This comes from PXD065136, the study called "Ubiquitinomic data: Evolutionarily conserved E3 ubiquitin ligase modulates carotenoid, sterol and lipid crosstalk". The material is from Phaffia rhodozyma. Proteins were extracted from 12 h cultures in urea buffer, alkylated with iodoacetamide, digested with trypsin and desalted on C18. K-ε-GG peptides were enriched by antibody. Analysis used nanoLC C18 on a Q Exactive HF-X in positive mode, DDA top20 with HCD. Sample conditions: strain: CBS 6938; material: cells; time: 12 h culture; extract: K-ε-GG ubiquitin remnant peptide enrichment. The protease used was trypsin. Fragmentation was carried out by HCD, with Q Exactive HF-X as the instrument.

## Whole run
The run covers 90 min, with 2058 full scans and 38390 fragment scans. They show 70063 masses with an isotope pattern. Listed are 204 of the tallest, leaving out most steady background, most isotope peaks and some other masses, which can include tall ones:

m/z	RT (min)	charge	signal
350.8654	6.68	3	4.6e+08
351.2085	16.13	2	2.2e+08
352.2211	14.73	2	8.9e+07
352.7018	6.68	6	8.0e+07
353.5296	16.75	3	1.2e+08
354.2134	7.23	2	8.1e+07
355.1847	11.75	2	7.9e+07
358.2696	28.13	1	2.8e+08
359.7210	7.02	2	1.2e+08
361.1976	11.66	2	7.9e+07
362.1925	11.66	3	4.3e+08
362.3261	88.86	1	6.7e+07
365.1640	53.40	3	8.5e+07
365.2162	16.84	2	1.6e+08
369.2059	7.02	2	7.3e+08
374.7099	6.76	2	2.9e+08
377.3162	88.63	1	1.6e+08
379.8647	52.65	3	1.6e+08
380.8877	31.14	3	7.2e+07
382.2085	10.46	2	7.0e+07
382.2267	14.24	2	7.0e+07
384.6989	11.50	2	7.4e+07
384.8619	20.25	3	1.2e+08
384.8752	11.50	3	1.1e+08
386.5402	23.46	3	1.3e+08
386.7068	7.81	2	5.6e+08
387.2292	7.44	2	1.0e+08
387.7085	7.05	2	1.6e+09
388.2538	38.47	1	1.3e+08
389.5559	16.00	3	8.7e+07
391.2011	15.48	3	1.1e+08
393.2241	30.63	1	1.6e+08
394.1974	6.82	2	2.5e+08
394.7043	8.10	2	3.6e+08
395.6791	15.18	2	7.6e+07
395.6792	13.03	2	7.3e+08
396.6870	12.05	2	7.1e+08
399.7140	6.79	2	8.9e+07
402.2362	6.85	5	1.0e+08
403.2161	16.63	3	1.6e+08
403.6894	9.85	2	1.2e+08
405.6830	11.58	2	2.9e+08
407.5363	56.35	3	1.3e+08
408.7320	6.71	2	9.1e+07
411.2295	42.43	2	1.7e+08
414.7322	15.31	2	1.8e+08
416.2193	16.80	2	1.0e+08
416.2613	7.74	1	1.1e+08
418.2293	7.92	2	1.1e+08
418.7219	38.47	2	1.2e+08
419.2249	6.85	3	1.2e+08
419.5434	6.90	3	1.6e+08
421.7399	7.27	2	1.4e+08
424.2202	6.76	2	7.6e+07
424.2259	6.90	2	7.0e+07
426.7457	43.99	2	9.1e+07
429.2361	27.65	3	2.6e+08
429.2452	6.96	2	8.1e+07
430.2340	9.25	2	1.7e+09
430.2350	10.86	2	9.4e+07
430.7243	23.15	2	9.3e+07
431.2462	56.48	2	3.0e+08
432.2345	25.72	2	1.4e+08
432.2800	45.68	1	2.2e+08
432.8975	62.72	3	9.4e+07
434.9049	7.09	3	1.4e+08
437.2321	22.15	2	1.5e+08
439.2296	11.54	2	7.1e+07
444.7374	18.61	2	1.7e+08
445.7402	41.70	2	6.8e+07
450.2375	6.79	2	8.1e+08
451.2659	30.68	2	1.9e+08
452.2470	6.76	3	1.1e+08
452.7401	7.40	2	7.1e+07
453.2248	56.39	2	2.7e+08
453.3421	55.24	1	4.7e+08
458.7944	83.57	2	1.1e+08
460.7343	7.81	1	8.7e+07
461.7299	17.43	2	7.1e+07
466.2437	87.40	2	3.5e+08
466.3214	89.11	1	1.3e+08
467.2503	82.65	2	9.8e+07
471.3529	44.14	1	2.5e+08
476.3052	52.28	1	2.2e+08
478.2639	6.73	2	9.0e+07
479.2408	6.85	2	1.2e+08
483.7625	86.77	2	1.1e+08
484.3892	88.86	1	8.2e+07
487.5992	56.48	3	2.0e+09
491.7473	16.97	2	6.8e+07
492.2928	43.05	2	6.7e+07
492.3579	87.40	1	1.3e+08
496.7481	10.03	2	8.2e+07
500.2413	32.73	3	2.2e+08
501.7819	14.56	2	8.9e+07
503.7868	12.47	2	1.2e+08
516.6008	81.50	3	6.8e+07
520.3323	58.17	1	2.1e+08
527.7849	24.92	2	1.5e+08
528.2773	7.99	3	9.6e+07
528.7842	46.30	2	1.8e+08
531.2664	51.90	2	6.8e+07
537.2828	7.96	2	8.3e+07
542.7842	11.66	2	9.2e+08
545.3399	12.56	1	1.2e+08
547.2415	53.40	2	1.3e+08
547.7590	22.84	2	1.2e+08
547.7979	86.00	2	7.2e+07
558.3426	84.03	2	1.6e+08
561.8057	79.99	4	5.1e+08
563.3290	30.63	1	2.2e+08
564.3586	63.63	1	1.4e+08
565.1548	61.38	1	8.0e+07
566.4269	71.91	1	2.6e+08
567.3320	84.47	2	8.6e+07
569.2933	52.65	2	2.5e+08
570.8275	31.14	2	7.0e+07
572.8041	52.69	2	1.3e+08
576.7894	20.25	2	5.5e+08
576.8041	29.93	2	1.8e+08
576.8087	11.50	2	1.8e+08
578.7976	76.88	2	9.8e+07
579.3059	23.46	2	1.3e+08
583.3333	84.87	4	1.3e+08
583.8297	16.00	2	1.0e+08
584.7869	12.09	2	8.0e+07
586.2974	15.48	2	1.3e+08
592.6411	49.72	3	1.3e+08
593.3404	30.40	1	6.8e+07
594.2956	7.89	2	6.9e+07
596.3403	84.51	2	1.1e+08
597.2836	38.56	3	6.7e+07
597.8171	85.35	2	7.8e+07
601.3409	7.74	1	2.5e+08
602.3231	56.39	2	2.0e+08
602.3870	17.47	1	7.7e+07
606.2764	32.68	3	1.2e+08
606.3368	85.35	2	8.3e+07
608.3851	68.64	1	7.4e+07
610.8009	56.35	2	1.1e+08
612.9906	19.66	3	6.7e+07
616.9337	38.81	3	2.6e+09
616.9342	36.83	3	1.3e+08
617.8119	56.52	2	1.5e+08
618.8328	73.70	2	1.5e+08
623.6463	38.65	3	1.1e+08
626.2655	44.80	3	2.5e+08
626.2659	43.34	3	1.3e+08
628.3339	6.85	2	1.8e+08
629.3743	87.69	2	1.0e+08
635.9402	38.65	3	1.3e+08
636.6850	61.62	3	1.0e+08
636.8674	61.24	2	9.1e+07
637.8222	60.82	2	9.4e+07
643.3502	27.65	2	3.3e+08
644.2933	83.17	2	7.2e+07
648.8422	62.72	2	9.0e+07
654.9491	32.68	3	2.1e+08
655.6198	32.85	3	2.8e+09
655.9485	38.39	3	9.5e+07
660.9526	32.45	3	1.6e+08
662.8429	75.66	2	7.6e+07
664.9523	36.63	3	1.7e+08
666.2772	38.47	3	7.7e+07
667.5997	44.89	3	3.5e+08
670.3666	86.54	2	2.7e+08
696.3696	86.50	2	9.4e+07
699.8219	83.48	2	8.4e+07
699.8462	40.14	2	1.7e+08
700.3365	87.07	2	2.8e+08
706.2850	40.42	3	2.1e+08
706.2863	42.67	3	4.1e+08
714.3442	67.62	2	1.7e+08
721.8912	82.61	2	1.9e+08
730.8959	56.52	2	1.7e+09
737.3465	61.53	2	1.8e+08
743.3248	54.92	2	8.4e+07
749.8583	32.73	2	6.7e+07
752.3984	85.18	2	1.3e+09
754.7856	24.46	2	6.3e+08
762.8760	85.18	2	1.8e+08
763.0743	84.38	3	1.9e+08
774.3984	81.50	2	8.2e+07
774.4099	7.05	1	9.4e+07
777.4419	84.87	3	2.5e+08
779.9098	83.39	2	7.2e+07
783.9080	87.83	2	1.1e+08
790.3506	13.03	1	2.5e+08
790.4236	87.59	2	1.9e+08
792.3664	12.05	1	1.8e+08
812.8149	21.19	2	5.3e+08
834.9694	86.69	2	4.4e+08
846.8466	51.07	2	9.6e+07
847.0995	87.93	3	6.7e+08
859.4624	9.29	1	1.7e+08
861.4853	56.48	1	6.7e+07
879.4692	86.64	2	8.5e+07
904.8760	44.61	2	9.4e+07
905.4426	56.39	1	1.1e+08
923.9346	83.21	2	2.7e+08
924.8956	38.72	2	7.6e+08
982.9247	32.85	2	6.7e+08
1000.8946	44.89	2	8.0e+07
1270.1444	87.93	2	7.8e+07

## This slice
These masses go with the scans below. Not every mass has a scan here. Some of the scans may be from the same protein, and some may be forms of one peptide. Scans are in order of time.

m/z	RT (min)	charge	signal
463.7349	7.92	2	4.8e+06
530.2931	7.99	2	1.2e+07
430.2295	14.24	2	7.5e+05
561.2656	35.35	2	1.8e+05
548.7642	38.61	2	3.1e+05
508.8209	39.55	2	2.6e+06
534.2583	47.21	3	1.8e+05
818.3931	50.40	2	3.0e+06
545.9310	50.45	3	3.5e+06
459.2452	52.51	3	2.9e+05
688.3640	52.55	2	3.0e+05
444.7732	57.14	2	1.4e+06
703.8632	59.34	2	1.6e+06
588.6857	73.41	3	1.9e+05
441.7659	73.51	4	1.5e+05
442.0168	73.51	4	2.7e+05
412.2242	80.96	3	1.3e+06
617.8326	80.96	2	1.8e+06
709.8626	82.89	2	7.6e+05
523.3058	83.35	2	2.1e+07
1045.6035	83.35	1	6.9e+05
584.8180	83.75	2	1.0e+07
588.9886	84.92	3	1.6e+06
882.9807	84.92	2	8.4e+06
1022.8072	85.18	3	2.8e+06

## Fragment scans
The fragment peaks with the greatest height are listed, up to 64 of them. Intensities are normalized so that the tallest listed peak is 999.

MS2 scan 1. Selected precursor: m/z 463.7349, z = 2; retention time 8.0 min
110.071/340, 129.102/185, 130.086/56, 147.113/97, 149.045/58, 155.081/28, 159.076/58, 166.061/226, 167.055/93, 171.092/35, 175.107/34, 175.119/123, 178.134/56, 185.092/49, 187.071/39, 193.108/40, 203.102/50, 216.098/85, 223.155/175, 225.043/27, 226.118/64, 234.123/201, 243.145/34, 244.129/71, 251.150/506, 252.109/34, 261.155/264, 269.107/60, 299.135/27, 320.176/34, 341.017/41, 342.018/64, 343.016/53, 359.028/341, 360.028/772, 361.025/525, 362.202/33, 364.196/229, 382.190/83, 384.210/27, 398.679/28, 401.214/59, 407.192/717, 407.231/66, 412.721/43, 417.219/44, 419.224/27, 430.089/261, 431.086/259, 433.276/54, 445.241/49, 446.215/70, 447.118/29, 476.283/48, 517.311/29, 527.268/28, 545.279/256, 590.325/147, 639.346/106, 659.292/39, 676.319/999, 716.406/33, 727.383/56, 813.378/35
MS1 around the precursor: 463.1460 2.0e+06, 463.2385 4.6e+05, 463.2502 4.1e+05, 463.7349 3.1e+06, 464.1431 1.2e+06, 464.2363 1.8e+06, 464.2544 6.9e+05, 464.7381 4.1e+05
Assigned peaks: imm H 110.071 | y1 175.119 | a2 223.155 | b2 251.150 | b3 382.190 | y6-NH3^2 398.679 | y6^2 407.192 | y3 417.219 | y4-H2O 527.268 | y4 545.279 | y5-NH3 659.292 | y5 676.319 | y6 813.378
Sequence: LHMQQNR
Certainty: 99%
From: Puromycin-sensitive aminopeptidase and related aminopeptidases (A0A0F7SL58, Phaffia rhodozyma)

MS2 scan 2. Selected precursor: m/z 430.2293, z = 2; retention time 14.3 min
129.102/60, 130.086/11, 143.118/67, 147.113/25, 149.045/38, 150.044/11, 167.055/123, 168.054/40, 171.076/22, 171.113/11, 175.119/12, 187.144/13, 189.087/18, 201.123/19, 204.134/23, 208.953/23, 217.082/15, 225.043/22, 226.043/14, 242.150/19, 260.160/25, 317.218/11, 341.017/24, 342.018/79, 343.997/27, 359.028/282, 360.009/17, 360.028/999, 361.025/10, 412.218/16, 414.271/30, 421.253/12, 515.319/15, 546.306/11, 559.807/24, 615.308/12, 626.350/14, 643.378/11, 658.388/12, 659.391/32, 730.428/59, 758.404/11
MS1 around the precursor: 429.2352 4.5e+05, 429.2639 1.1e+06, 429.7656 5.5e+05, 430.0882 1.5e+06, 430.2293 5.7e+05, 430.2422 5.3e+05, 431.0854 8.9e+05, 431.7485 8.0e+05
Assigned peaks: y1-H2O 129.102 | y1-NH3 130.086 | y1 147.113 | a2 189.087 | y2 204.134 | b2 217.082 | y3 317.218 | y4 414.271 | y5 515.319 | y6-NH3 626.350 | y6 643.378 | y7 758.404
Sequence: TDQTPLGK
Certainty: 90%
From: Puromycin-sensitive aminopeptidase and related aminopeptidases (A0A0F7SL58, Phaffia rhodozyma)

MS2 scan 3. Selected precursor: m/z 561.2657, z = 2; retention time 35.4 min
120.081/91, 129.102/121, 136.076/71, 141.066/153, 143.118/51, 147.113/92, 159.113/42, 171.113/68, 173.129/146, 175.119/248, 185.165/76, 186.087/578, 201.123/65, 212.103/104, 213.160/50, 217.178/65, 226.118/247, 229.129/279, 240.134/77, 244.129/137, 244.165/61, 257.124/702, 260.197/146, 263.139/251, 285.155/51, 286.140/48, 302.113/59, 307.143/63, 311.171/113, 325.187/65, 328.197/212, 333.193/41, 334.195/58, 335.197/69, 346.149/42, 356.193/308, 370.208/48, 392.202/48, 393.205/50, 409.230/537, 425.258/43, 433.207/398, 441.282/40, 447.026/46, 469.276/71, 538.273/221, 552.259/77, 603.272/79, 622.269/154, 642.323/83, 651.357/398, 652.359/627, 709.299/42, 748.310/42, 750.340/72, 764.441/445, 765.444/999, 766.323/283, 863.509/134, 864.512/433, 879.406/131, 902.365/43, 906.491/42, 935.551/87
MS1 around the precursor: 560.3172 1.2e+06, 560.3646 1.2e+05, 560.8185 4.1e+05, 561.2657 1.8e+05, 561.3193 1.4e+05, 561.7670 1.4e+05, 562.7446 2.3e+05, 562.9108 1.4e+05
Assigned peaks: imm F 120.081 | y1 175.119 | b2 186.087 | precursor-H2O^2 552.259 | y5 603.272 | y6 750.340
Sequence: QGSVFSPEDR
Certainty: 35%
Runners-up: other - 65%
From: Puromycin-sensitive aminopeptidase and related aminopeptidases (A0A0F7SL58, Phaffia rhodozyma), if the peptide is right
Likely co-fragmented peptide: GGAAVILEPHR, 2+, precursor 560.32. Ions: b4 257.124 | b5 356.193 | y3 409.230 | b6 469.276 | y4 538.273 | y5 651.357 | y6 764.441 | y7 863.509

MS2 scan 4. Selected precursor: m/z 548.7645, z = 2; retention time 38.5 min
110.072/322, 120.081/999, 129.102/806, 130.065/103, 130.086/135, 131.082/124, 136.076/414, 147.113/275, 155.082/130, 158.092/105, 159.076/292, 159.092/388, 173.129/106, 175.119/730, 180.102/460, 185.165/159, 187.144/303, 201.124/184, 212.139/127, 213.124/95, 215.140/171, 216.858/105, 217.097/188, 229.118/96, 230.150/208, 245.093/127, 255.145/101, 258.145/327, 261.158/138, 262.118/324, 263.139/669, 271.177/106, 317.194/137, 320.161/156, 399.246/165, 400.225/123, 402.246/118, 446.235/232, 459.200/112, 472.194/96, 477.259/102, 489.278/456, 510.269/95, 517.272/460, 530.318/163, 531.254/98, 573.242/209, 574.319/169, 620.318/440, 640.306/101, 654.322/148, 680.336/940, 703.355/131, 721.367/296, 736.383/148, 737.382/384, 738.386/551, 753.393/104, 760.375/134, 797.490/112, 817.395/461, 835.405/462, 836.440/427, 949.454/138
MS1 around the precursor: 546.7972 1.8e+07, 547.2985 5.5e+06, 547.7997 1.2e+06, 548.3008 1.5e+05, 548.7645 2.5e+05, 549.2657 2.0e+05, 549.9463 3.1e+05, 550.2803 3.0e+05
Assigned peaks: imm F 120.081 | y1-NH3 158.092 | y1 175.119 | b2-NH3 245.093 | b2 262.118 | y3 402.246 | b4-H2O 459.200 | y4 489.278 | y5 620.318 | y6-H2O 703.355 | y6 721.367 | y7-H2O 817.395 | y7 835.405 | y8 949.454
Sequence: FNNTMSLNR
Certainty: 99%
From: Puromycin-sensitive aminopeptidase and related aminopeptidases (A0A0F7SL58, Phaffia rhodozyma)

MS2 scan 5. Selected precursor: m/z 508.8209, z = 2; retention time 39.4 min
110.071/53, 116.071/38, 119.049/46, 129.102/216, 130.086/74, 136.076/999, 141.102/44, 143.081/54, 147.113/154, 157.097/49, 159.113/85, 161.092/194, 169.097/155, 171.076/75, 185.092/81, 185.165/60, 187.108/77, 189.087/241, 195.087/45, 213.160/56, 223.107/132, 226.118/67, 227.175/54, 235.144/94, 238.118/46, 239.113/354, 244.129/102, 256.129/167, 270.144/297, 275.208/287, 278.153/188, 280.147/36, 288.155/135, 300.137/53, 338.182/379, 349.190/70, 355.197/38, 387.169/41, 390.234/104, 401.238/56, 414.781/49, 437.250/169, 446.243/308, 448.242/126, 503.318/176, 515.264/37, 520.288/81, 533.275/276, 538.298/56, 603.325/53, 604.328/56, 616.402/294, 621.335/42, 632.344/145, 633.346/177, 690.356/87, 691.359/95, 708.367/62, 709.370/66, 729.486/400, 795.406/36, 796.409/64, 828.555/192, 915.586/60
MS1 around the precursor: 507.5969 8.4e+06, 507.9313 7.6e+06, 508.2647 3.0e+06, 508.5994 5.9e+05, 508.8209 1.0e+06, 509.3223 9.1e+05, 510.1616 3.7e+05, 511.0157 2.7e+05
Assigned peaks: y1-H2O 129.102 | y1-NH3 130.086 | y1 147.113 | a2 161.092 | b2-H2O 171.076 | b2 189.087 | b3-H2O 270.144 | y2 275.208 | b3 288.155 | y3 390.234 | b4 401.238 | y7^2 414.781 | y4 503.318 | y5 616.402 | y6 729.486 | y7 828.555 | y8 915.586
Sequence: TSVLLLDKK
Certainty: 99%
From: Puromycin-sensitive aminopeptidase and related aminopeptidases (A0A0F7SL58, Phaffia rhodozyma)

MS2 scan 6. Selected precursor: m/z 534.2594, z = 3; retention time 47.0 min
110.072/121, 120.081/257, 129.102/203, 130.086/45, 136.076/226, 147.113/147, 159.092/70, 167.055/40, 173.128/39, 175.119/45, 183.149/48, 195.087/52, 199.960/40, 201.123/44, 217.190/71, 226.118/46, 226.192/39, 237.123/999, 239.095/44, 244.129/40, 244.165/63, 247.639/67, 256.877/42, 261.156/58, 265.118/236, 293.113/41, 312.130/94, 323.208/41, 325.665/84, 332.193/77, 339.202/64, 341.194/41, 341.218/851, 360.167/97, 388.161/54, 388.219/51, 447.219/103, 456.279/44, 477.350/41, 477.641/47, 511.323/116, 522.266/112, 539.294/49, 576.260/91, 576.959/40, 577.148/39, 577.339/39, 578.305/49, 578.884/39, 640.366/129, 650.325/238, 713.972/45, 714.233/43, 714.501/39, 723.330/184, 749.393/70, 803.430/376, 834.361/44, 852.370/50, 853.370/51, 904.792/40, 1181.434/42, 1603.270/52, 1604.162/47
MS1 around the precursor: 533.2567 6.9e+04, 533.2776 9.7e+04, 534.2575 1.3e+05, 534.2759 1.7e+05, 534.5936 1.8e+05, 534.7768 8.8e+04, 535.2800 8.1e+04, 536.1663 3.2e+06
Assigned peaks: imm H 110.072 | imm F 120.081 | y1-H2O 129.102 | y1-NH3 130.086 | y1 147.113 | y2-NH3 244.129 | y2 261.156 | b3 312.130 | b6^2 325.665 | y3 332.193 | internal-PIQ 339.202 | internal-IQV 341.218 | y4 447.219 | b5 522.266 | y5 576.260 | b6 650.325 | y6 723.330 | b7 749.393 | y7-H2O 834.361 | y7 852.370 | y7 iso1 853.370
Sequence: SSHPIQVEFEDANK
Certainty: 99%
From: Puromycin-sensitive aminopeptidase and related aminopeptidases (A0A0F7SL58, Phaffia rhodozyma)

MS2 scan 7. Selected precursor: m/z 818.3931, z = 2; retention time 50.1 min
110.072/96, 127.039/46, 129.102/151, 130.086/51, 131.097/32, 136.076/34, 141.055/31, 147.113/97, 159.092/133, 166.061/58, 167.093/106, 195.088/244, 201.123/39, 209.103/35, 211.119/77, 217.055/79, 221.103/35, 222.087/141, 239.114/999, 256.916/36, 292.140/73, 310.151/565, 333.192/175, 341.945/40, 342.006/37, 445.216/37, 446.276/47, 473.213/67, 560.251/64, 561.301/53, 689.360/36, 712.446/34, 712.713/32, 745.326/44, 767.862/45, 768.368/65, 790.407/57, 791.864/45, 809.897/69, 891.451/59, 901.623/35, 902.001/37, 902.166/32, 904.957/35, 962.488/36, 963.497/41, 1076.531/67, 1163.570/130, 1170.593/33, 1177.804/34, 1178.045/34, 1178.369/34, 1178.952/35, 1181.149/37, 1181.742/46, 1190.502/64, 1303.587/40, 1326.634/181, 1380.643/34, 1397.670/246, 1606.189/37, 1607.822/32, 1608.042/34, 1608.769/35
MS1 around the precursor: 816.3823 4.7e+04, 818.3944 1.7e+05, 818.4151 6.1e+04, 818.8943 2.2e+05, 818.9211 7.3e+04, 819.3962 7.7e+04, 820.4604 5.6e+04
Assigned peaks: imm H 110.072 | y1-H2O 129.102 | y1-NH3 130.086 | imm Y 136.076 | y1 147.113 | imm W 159.092 | internal-HA 209.103 | a2 211.119 | b2-H2O 221.103 | b2 239.114 | b3-H2O 292.140 | b3 310.151 | y2 333.192 | a4 445.216 | y3 446.276 | b4 473.213 | b5 560.251 | y4 561.301 | y5 689.360 | b7 745.326 | y13^2 767.862 | y13^2 iso1 768.368 | y6 790.407 | y7 891.451 | y8 962.488 | y8 iso1 963.497 | y9 1076.531 | y10 1163.570 | b11 1190.502 | b12 1303.587 | y11 1326.634 | y12-NH3 1380.643 | y12 1397.670
Sequence: THAYSNATTQDLWK
Certainty: 99%
From: Puromycin-sensitive aminopeptidase and related aminopeptidases (A0A0F7SL58, Phaffia rhodozyma)

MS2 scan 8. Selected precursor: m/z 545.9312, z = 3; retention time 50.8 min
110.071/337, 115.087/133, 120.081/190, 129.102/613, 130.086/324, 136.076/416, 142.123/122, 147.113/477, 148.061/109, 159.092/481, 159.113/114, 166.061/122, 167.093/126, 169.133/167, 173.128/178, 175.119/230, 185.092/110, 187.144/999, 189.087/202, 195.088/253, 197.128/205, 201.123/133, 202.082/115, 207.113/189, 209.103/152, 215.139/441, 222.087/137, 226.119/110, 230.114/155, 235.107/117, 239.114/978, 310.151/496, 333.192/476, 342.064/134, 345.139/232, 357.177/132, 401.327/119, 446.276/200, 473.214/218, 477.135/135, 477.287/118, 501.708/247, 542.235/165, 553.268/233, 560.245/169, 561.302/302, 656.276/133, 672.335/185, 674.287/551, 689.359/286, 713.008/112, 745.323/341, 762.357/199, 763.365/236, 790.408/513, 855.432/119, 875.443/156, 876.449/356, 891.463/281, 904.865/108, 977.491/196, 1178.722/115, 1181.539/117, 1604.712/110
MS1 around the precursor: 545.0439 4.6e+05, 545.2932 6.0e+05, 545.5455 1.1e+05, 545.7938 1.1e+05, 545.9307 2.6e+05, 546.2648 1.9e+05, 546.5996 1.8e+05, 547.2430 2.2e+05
Same neutral mass as scan 7, at another charge. The peaks in common include that scan's b7, y1, y2, y3, y4, y5, y6 and y7.
Assigned peaks: imm H 110.071 | y1-H2O 129.102 | y1-NH3 130.086 | imm Y 136.076 | y1 147.113 | imm W 159.092 | internal-SN 202.082 | internal-AY-CO 207.113 | internal-HA 209.103 | internal-TQ 230.114 | internal-AY 235.107 | b2 239.114 | b3 310.151 | y2 333.192 | internal-TQD 345.139 | internal-QDL 357.177 | y3 446.276 | b4 473.214 | b5-H2O 542.235 | b5 560.245 | y4 561.302 | b6-H2O 656.276 | y5-NH3 672.335 | b6 674.287 | y5 689.359 | b7 745.323 | y6 790.408 | y7 891.463
Sequence: THAYSNATTQDLWK
Certainty: 99%
From: Puromycin-sensitive aminopeptidase and related aminopeptidases (A0A0F7SL58, Phaffia rhodozyma)

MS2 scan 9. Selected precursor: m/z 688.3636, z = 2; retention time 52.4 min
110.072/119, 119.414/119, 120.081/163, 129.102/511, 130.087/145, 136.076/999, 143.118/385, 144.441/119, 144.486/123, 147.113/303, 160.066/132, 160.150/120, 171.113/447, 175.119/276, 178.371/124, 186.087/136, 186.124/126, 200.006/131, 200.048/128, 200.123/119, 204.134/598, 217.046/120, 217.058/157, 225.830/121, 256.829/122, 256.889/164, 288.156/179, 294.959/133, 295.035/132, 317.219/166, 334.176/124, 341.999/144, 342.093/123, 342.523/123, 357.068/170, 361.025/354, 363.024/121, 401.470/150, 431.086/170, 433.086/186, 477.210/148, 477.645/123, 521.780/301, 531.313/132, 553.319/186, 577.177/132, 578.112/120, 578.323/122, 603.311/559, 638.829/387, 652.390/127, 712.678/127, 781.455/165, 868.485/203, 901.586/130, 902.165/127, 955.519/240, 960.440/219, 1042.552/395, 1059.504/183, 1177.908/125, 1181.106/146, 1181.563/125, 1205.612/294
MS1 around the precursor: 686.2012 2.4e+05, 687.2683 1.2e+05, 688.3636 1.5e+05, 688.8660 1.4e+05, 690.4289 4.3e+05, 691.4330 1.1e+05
Assigned peaks: imm H 110.072 | y1-H2O 129.102 | y1-NH3 130.087 | imm Y 136.076 | a2 143.118 | y1 147.113 | b2 171.113 | y2-H2O 186.124 | y2 204.134 | y3 317.219 | b3 334.176 | y10^2 521.780 | y5 531.313 | y11^2 603.311 | y12^2 638.829 | y7 781.455 | y8 868.485 | y9 955.519 | b9 960.440 | y10 1042.552 | b10 1059.504 | y11 1205.612
Sequence: VAYSSSHLDVLGK
Certainty: 99%
From: Puromycin-sensitive aminopeptidase and related aminopeptidases (A0A0F7SL58, Phaffia rhodozyma)

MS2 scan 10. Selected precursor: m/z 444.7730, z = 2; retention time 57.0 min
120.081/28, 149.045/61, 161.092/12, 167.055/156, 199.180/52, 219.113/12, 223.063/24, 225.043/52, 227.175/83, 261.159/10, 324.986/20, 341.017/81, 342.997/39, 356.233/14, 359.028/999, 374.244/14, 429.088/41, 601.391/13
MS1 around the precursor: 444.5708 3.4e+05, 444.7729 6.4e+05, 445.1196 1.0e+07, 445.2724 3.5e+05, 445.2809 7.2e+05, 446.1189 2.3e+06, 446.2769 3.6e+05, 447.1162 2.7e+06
Assigned peaks: a2 161.092 | y5 601.391
Sequence: TSVLLLDK
Certainty: 60%
Runners-up: other - 40%
From: Puromycin-sensitive aminopeptidase and related aminopeptidases (A0A0F7SL58, Phaffia rhodozyma), if the peptide is right

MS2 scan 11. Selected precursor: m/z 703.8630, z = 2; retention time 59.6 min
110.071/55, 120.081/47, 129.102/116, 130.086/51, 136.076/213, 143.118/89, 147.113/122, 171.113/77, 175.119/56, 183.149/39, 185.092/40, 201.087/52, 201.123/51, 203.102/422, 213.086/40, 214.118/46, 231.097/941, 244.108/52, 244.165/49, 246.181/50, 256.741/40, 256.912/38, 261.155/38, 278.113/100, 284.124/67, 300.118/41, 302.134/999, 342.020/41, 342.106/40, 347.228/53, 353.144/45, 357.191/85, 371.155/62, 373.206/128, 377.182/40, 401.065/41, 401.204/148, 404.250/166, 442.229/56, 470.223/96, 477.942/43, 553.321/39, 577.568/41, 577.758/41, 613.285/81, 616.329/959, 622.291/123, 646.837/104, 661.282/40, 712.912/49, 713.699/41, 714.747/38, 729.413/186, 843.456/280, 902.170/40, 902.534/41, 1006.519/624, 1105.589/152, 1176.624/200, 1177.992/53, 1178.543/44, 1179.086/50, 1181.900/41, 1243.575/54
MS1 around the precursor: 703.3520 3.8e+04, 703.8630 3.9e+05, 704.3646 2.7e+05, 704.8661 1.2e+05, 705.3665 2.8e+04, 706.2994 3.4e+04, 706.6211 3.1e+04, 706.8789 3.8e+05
Assigned peaks: y1-H2O 129.102 | y1-NH3 130.086 | imm Y 136.076 | internal-AV-CO 143.118 | y1 147.113 | internal-AV 171.113 | internal-EA 201.087 | a2 203.102 | b2-H2O 213.086 | b2 231.097 | y2 246.181 | internal-YN 278.113 | b3-H2O 284.124 | internal-PDS 300.118 | b3 302.134 | internal-PDSA 371.155 | a4 373.206 | internal-VYN 377.182 | b4 401.204 | y4 404.250 | internal-PDSAV 470.223 | y6 616.329 | b6-NH3 661.282 | y7 729.413 | y8 843.456 | y9 1006.519 | y10 1105.589 | y11 1176.624 | b12-NH3 1243.575
Sequence: TEAVYNIPDSAVK
Certainty: 99%
From: Puromycin-sensitive aminopeptidase and related aminopeptidases (A0A0F7SL58, Phaffia rhodozyma)

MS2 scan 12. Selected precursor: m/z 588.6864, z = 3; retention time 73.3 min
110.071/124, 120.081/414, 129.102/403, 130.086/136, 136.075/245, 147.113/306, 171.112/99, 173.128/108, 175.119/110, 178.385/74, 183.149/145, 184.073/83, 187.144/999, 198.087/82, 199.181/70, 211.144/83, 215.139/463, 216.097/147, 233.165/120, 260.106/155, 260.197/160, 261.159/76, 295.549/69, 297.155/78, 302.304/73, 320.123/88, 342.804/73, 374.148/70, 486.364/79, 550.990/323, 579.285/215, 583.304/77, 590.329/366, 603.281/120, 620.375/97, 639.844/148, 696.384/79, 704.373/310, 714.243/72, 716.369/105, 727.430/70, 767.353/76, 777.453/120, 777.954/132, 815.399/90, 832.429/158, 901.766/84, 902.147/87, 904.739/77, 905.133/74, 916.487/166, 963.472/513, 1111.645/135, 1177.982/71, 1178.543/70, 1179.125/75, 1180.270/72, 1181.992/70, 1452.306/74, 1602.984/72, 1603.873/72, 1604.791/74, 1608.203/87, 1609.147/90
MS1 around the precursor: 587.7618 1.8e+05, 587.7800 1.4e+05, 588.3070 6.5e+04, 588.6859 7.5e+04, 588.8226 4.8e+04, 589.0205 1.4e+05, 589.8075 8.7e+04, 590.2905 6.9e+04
Assigned peaks: imm H 110.071 | y1-H2O 129.102 | y1-NH3 130.086 | imm Y 136.075 | y1 147.113 | a2 183.149 | y3^2 187.144 | b2 211.144 | y2 260.197 | y4 486.364 | y14^3 550.990 | y10^2 620.375 | b11^2 639.844 | b12^2 696.384 | y13^2 777.453 | y13^2 iso1 777.954 | y9 1111.645
Sequence: LPTNVKPLHYDIILK
Certainty: 99%
From: Puromycin-sensitive aminopeptidase and related aminopeptidases (A0A0F7SL58, Phaffia rhodozyma)

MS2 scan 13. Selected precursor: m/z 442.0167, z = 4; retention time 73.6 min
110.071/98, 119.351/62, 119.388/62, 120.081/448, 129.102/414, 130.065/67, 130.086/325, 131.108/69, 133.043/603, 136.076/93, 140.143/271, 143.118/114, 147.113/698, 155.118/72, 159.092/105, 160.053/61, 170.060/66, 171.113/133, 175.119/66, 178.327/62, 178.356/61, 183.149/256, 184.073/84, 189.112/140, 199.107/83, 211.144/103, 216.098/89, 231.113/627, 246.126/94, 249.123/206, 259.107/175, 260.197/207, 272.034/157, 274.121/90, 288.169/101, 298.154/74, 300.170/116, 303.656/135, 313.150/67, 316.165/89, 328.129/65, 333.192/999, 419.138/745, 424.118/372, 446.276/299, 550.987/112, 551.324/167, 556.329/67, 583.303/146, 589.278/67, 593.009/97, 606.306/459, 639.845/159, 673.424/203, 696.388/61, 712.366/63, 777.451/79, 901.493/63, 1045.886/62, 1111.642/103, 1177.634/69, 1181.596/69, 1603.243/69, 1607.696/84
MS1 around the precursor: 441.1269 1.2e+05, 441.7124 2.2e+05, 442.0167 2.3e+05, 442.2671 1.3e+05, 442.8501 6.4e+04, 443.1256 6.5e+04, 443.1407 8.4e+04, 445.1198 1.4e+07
Assigned peaks: imm H 110.071 | y1-H2O 129.102 | y1-NH3 130.086 | imm Y 136.076 | y1 147.113 | a2 183.149 | b2 211.144 | y2 260.197 | internal-PTN 313.150 | y14^3 550.987 | y14^3 iso1 551.324 | y9^2 556.329 | b11^2 639.845 | b12^2 696.388 | y13^2 777.451 | y9 1111.642
Sequence: LPTNVKPLHYDIILK as its M+1 isotope
Certainty: 99%
From: Puromycin-sensitive aminopeptidase and related aminopeptidases (A0A0F7SL58, Phaffia rhodozyma)

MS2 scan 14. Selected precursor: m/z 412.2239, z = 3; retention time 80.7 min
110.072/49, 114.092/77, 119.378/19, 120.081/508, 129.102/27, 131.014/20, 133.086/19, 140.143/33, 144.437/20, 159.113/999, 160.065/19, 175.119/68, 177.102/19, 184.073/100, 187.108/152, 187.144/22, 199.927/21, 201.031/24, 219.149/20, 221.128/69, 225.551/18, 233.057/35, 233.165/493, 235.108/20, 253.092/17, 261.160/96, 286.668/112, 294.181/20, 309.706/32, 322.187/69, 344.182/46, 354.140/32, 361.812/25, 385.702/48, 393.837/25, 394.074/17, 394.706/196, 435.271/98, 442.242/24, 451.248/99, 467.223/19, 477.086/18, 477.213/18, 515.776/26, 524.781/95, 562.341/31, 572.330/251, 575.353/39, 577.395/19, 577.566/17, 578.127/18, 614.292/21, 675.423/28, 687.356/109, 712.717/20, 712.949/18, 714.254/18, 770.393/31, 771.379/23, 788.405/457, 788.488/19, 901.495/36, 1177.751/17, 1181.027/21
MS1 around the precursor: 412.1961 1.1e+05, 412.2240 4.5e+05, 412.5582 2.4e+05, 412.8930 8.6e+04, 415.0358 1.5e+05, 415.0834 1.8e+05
Assigned peaks: imm H 110.072 | imm F 120.081 | a2 159.113 | y1 175.119 | b2 187.108 | internal-FI-CO 233.165 | internal-DH 253.092 | internal-FI 261.160 | y4^2 286.668 | y2 322.187 | y5^2 344.182 | internal-TDH 354.140 | y6-H2O^2 385.702 | y6^2 394.706 | y3 435.271 | y7-H2O^2 442.242 | y7^2 451.248 | internal-ITDH 467.223 | y8-H2O^2 515.776 | y8^2 524.781 | y4 572.330 | y5 687.356 | y6-H2O 770.393 | y6-NH3 771.379 | y6 788.405 | y7 901.495
Sequence: SVFITDHLFR
Certainty: 99%
From: Puromycin-sensitive aminopeptidase and related aminopeptidases (A0A0F7SL58, Phaffia rhodozyma)

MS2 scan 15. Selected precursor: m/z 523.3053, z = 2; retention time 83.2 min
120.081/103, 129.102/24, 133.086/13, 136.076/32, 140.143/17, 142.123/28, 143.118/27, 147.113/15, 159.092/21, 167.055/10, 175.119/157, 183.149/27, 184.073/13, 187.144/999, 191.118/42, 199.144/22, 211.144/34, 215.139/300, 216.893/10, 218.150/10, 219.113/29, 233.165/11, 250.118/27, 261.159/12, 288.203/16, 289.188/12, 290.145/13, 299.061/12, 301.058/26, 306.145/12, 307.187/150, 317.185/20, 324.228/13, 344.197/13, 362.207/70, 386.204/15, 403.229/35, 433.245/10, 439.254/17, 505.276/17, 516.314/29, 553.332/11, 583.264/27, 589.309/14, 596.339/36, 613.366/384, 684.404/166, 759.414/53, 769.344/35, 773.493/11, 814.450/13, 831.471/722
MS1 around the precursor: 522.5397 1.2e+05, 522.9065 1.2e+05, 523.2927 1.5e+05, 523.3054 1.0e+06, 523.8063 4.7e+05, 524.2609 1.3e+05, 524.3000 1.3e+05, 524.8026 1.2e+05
Assigned peaks: imm F 120.081 | y1 175.119 | internal-PL-CO 183.149 | a2 187.144 | internal-FA-CO 191.118 | internal-PL 211.144 | b2 215.139 | internal-FA 219.113 | internal-IF-CO 233.165 | internal-IF 261.159 | y2 290.145 | y5^2 307.187 | internal-PLI 324.228 | b3-H2O 344.197 | b3 362.207 | y3-NH3 386.204 | y3 403.229 | b4 433.245 | internal-PLID 439.254 | y4 516.314 | y5-NH3 596.339 | y5 613.366 | y6 684.404 | y7-NH3 814.450 | y7 831.471
Sequence: TIFAPLIDR
Certainty: 99%
From: Puromycin-sensitive aminopeptidase and related aminopeptidases (A0A0F7SL58, Phaffia rhodozyma)

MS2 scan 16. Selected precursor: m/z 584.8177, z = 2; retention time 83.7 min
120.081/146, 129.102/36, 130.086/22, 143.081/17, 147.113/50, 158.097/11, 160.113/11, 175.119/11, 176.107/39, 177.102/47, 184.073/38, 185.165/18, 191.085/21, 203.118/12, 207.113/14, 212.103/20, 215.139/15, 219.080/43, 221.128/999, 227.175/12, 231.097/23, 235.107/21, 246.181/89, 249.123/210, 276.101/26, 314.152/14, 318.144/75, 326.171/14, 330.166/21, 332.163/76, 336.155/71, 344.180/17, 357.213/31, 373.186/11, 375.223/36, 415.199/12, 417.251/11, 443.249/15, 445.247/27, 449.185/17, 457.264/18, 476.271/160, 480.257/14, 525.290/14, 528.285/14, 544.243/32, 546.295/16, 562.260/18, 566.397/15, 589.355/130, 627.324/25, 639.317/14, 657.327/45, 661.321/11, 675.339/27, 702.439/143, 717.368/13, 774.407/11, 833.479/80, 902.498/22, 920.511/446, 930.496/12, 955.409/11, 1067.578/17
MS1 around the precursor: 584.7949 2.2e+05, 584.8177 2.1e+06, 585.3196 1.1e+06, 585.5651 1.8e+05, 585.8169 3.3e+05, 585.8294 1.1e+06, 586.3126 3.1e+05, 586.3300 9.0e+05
Assigned peaks: imm F 120.081 | y1-H2O 129.102 | y1-NH3 130.086 | y1 147.113 | internal-SM-CO 191.085 | internal-FS-CO 207.113 | internal-IT 215.139 | internal-SM 219.080 | a2 221.128 | internal-LI 227.175 | internal-TE 231.097 | internal-FS 235.107 | y2 246.181 | b2 249.123 | internal-SML-H2O 314.152 | b3-H2O 318.144 | internal-ITE-H2O 326.171 | internal-TEV 330.166 | internal-SML 332.163 | b3 336.155 | internal-ITE 344.180 | y3-H2O 357.213 | y3 375.223 | internal-ITEV 443.249 | internal-SMLI 445.247 | b4-H2O 449.185 | internal-LITE 457.264 | y4 476.271 | y9-H2O^2 525.290 | y5 589.355 | y6 702.439 | y7 833.479 | y8-H2O 902.498 | y8 920.511 | y9 1067.578
Sequence: TFSMLITEVK
Certainty: 99%
From: Puromycin-sensitive aminopeptidase and related aminopeptidases (A0A0F7SL58, Phaffia rhodozyma)

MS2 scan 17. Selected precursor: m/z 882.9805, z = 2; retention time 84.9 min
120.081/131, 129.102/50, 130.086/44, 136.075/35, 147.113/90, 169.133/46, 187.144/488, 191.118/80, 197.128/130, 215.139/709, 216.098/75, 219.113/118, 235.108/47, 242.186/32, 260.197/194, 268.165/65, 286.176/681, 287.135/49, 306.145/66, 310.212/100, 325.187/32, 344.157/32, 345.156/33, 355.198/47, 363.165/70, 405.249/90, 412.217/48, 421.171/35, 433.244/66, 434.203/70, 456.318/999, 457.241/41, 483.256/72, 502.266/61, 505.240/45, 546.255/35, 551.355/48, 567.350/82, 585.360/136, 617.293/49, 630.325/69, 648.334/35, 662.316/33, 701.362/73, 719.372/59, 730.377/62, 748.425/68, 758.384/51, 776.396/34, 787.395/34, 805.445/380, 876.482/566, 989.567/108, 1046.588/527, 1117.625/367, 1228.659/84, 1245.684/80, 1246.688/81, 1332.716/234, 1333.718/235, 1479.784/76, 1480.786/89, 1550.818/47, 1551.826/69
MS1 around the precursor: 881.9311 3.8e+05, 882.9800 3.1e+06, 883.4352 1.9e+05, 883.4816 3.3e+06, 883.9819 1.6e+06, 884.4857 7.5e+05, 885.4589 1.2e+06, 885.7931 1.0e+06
Assigned peaks: imm F 120.081 | y1-H2O 129.102 | y1-NH3 130.086 | imm Y 136.075 | y1 147.113 | a2 187.144 | internal-AF-CO 191.118 | b2-H2O 197.128 | b2 215.139 | internal-SQ 216.098 | internal-AF 219.113 | internal-FS 235.108 | y2-H2O 242.186 | y2 260.197 | b3-H2O 268.165 | b3 286.176 | internal-SQA 287.135 | internal-AFS 306.145 | internal-PVI 310.212 | internal-SQAG 344.157 | internal-FSQ-H2O 345.156 | internal-FSQ 363.165 | a4 405.249 | internal-AGYE 421.171 | b4 433.244 | internal-AFSQ 434.203 | y4 456.318 | b5-H2O 502.266 | y5-H2O 567.350 | y5 585.360 | b6-H2O 630.325 | b6 648.334 | b7-H2O 701.362 | b7 719.372 | y6 748.425 | b8-H2O 758.384 | b8 776.396 | y7 805.445 | y8 876.482 | y9 989.567 | y10 1046.588 | y11 1117.625 | y12-NH3 1228.659 | y12 1245.684 | y12 iso1 1246.688 | y13 1332.716 | y13 iso1 1333.718 | y14 1479.784 | y14 iso1 1480.786 | y15 1550.818 | y15 iso1 1551.826
Sequence: TLAFSQAGIAGYEPVIK
Certainty: 99%
From: Puromycin-sensitive aminopeptidase and related aminopeptidases (A0A0F7SL58, Phaffia rhodozyma)

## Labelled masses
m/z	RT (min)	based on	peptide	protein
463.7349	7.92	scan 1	LHMQQNR	Puromycin-sensitive aminopeptidase and related aminopeptidases (A0A0F7SL58)
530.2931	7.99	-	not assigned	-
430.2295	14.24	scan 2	TDQTPLGK	Puromycin-sensitive aminopeptidase and related aminopeptidases (A0A0F7SL58)
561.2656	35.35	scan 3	QGSVFSPEDR (only a guess)	Puromycin-sensitive aminopeptidase and related aminopeptidases (A0A0F7SL58), if the peptide is right
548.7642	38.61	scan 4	FNNTMSLNR	Puromycin-sensitive aminopeptidase and related aminopeptidases (A0A0F7SL58)
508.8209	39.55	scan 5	TSVLLLDKK	Puromycin-sensitive aminopeptidase and related aminopeptidases (A0A0F7SL58)
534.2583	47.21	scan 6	SSHPIQVEFEDANK	Puromycin-sensitive aminopeptidase and related aminopeptidases (A0A0F7SL58)
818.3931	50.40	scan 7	THAYSNATTQDLWK	Puromycin-sensitive aminopeptidase and related aminopeptidases (A0A0F7SL58)
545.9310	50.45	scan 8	THAYSNATTQDLWK	Puromycin-sensitive aminopeptidase and related aminopeptidases (A0A0F7SL58)
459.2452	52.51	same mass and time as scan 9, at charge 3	VAYSSSHLDVLGK	Puromycin-sensitive aminopeptidase and related aminopeptidases (A0A0F7SL58)
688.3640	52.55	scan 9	VAYSSSHLDVLGK	Puromycin-sensitive aminopeptidase and related aminopeptidases (A0A0F7SL58)
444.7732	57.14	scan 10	TSVLLLDK (uncertain)	Puromycin-sensitive aminopeptidase and related aminopeptidases (A0A0F7SL58), if the peptide is right
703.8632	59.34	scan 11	TEAVYNIPDSAVK	Puromycin-sensitive aminopeptidase and related aminopeptidases (A0A0F7SL58)
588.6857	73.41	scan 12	LPTNVKPLHYDIILK	Puromycin-sensitive aminopeptidase and related aminopeptidases (A0A0F7SL58)
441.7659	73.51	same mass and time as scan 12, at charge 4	LPTNVKPLHYDIILK	Puromycin-sensitive aminopeptidase and related aminopeptidases (A0A0F7SL58)
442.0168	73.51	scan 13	LPTNVKPLHYDIILK as its M+1 isotope	Puromycin-sensitive aminopeptidase and related aminopeptidases (A0A0F7SL58)
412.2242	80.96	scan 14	SVFITDHLFR	Puromycin-sensitive aminopeptidase and related aminopeptidases (A0A0F7SL58)
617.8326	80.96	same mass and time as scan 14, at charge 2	SVFITDHLFR	Puromycin-sensitive aminopeptidase and related aminopeptidases (A0A0F7SL58)
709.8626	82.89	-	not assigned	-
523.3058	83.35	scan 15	TIFAPLIDR	Puromycin-sensitive aminopeptidase and related aminopeptidases (A0A0F7SL58)
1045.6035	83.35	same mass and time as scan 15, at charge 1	TIFAPLIDR	Puromycin-sensitive aminopeptidase and related aminopeptidases (A0A0F7SL58)
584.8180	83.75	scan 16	TFSMLITEVK	Puromycin-sensitive aminopeptidase and related aminopeptidases (A0A0F7SL58)
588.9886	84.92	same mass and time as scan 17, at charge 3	TLAFSQAGIAGYEPVIK	Puromycin-sensitive aminopeptidase and related aminopeptidases (A0A0F7SL58)
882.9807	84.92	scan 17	TLAFSQAGIAGYEPVIK	Puromycin-sensitive aminopeptidase and related aminopeptidases (A0A0F7SL58)
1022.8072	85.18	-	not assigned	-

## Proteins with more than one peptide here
- Scans 1, 2, 4, 5, 6, 7, 8, 9, 11, 12, 13, 14, 15, 16 and 17: 13 peptides of Puromycin-sensitive aminopeptidase and related aminopeptidases (A0A0F7SL58, Phaffia rhodozyma). These scans cover residues 46-60, 108-120, 270-277, 518-526, 587-596, 605-618, 657-670, 705-711, 776-788, 870-878, 896-912, 985-994 and 1030-1038 of its 1101 residues. Scans 3 and 10 may belong here too.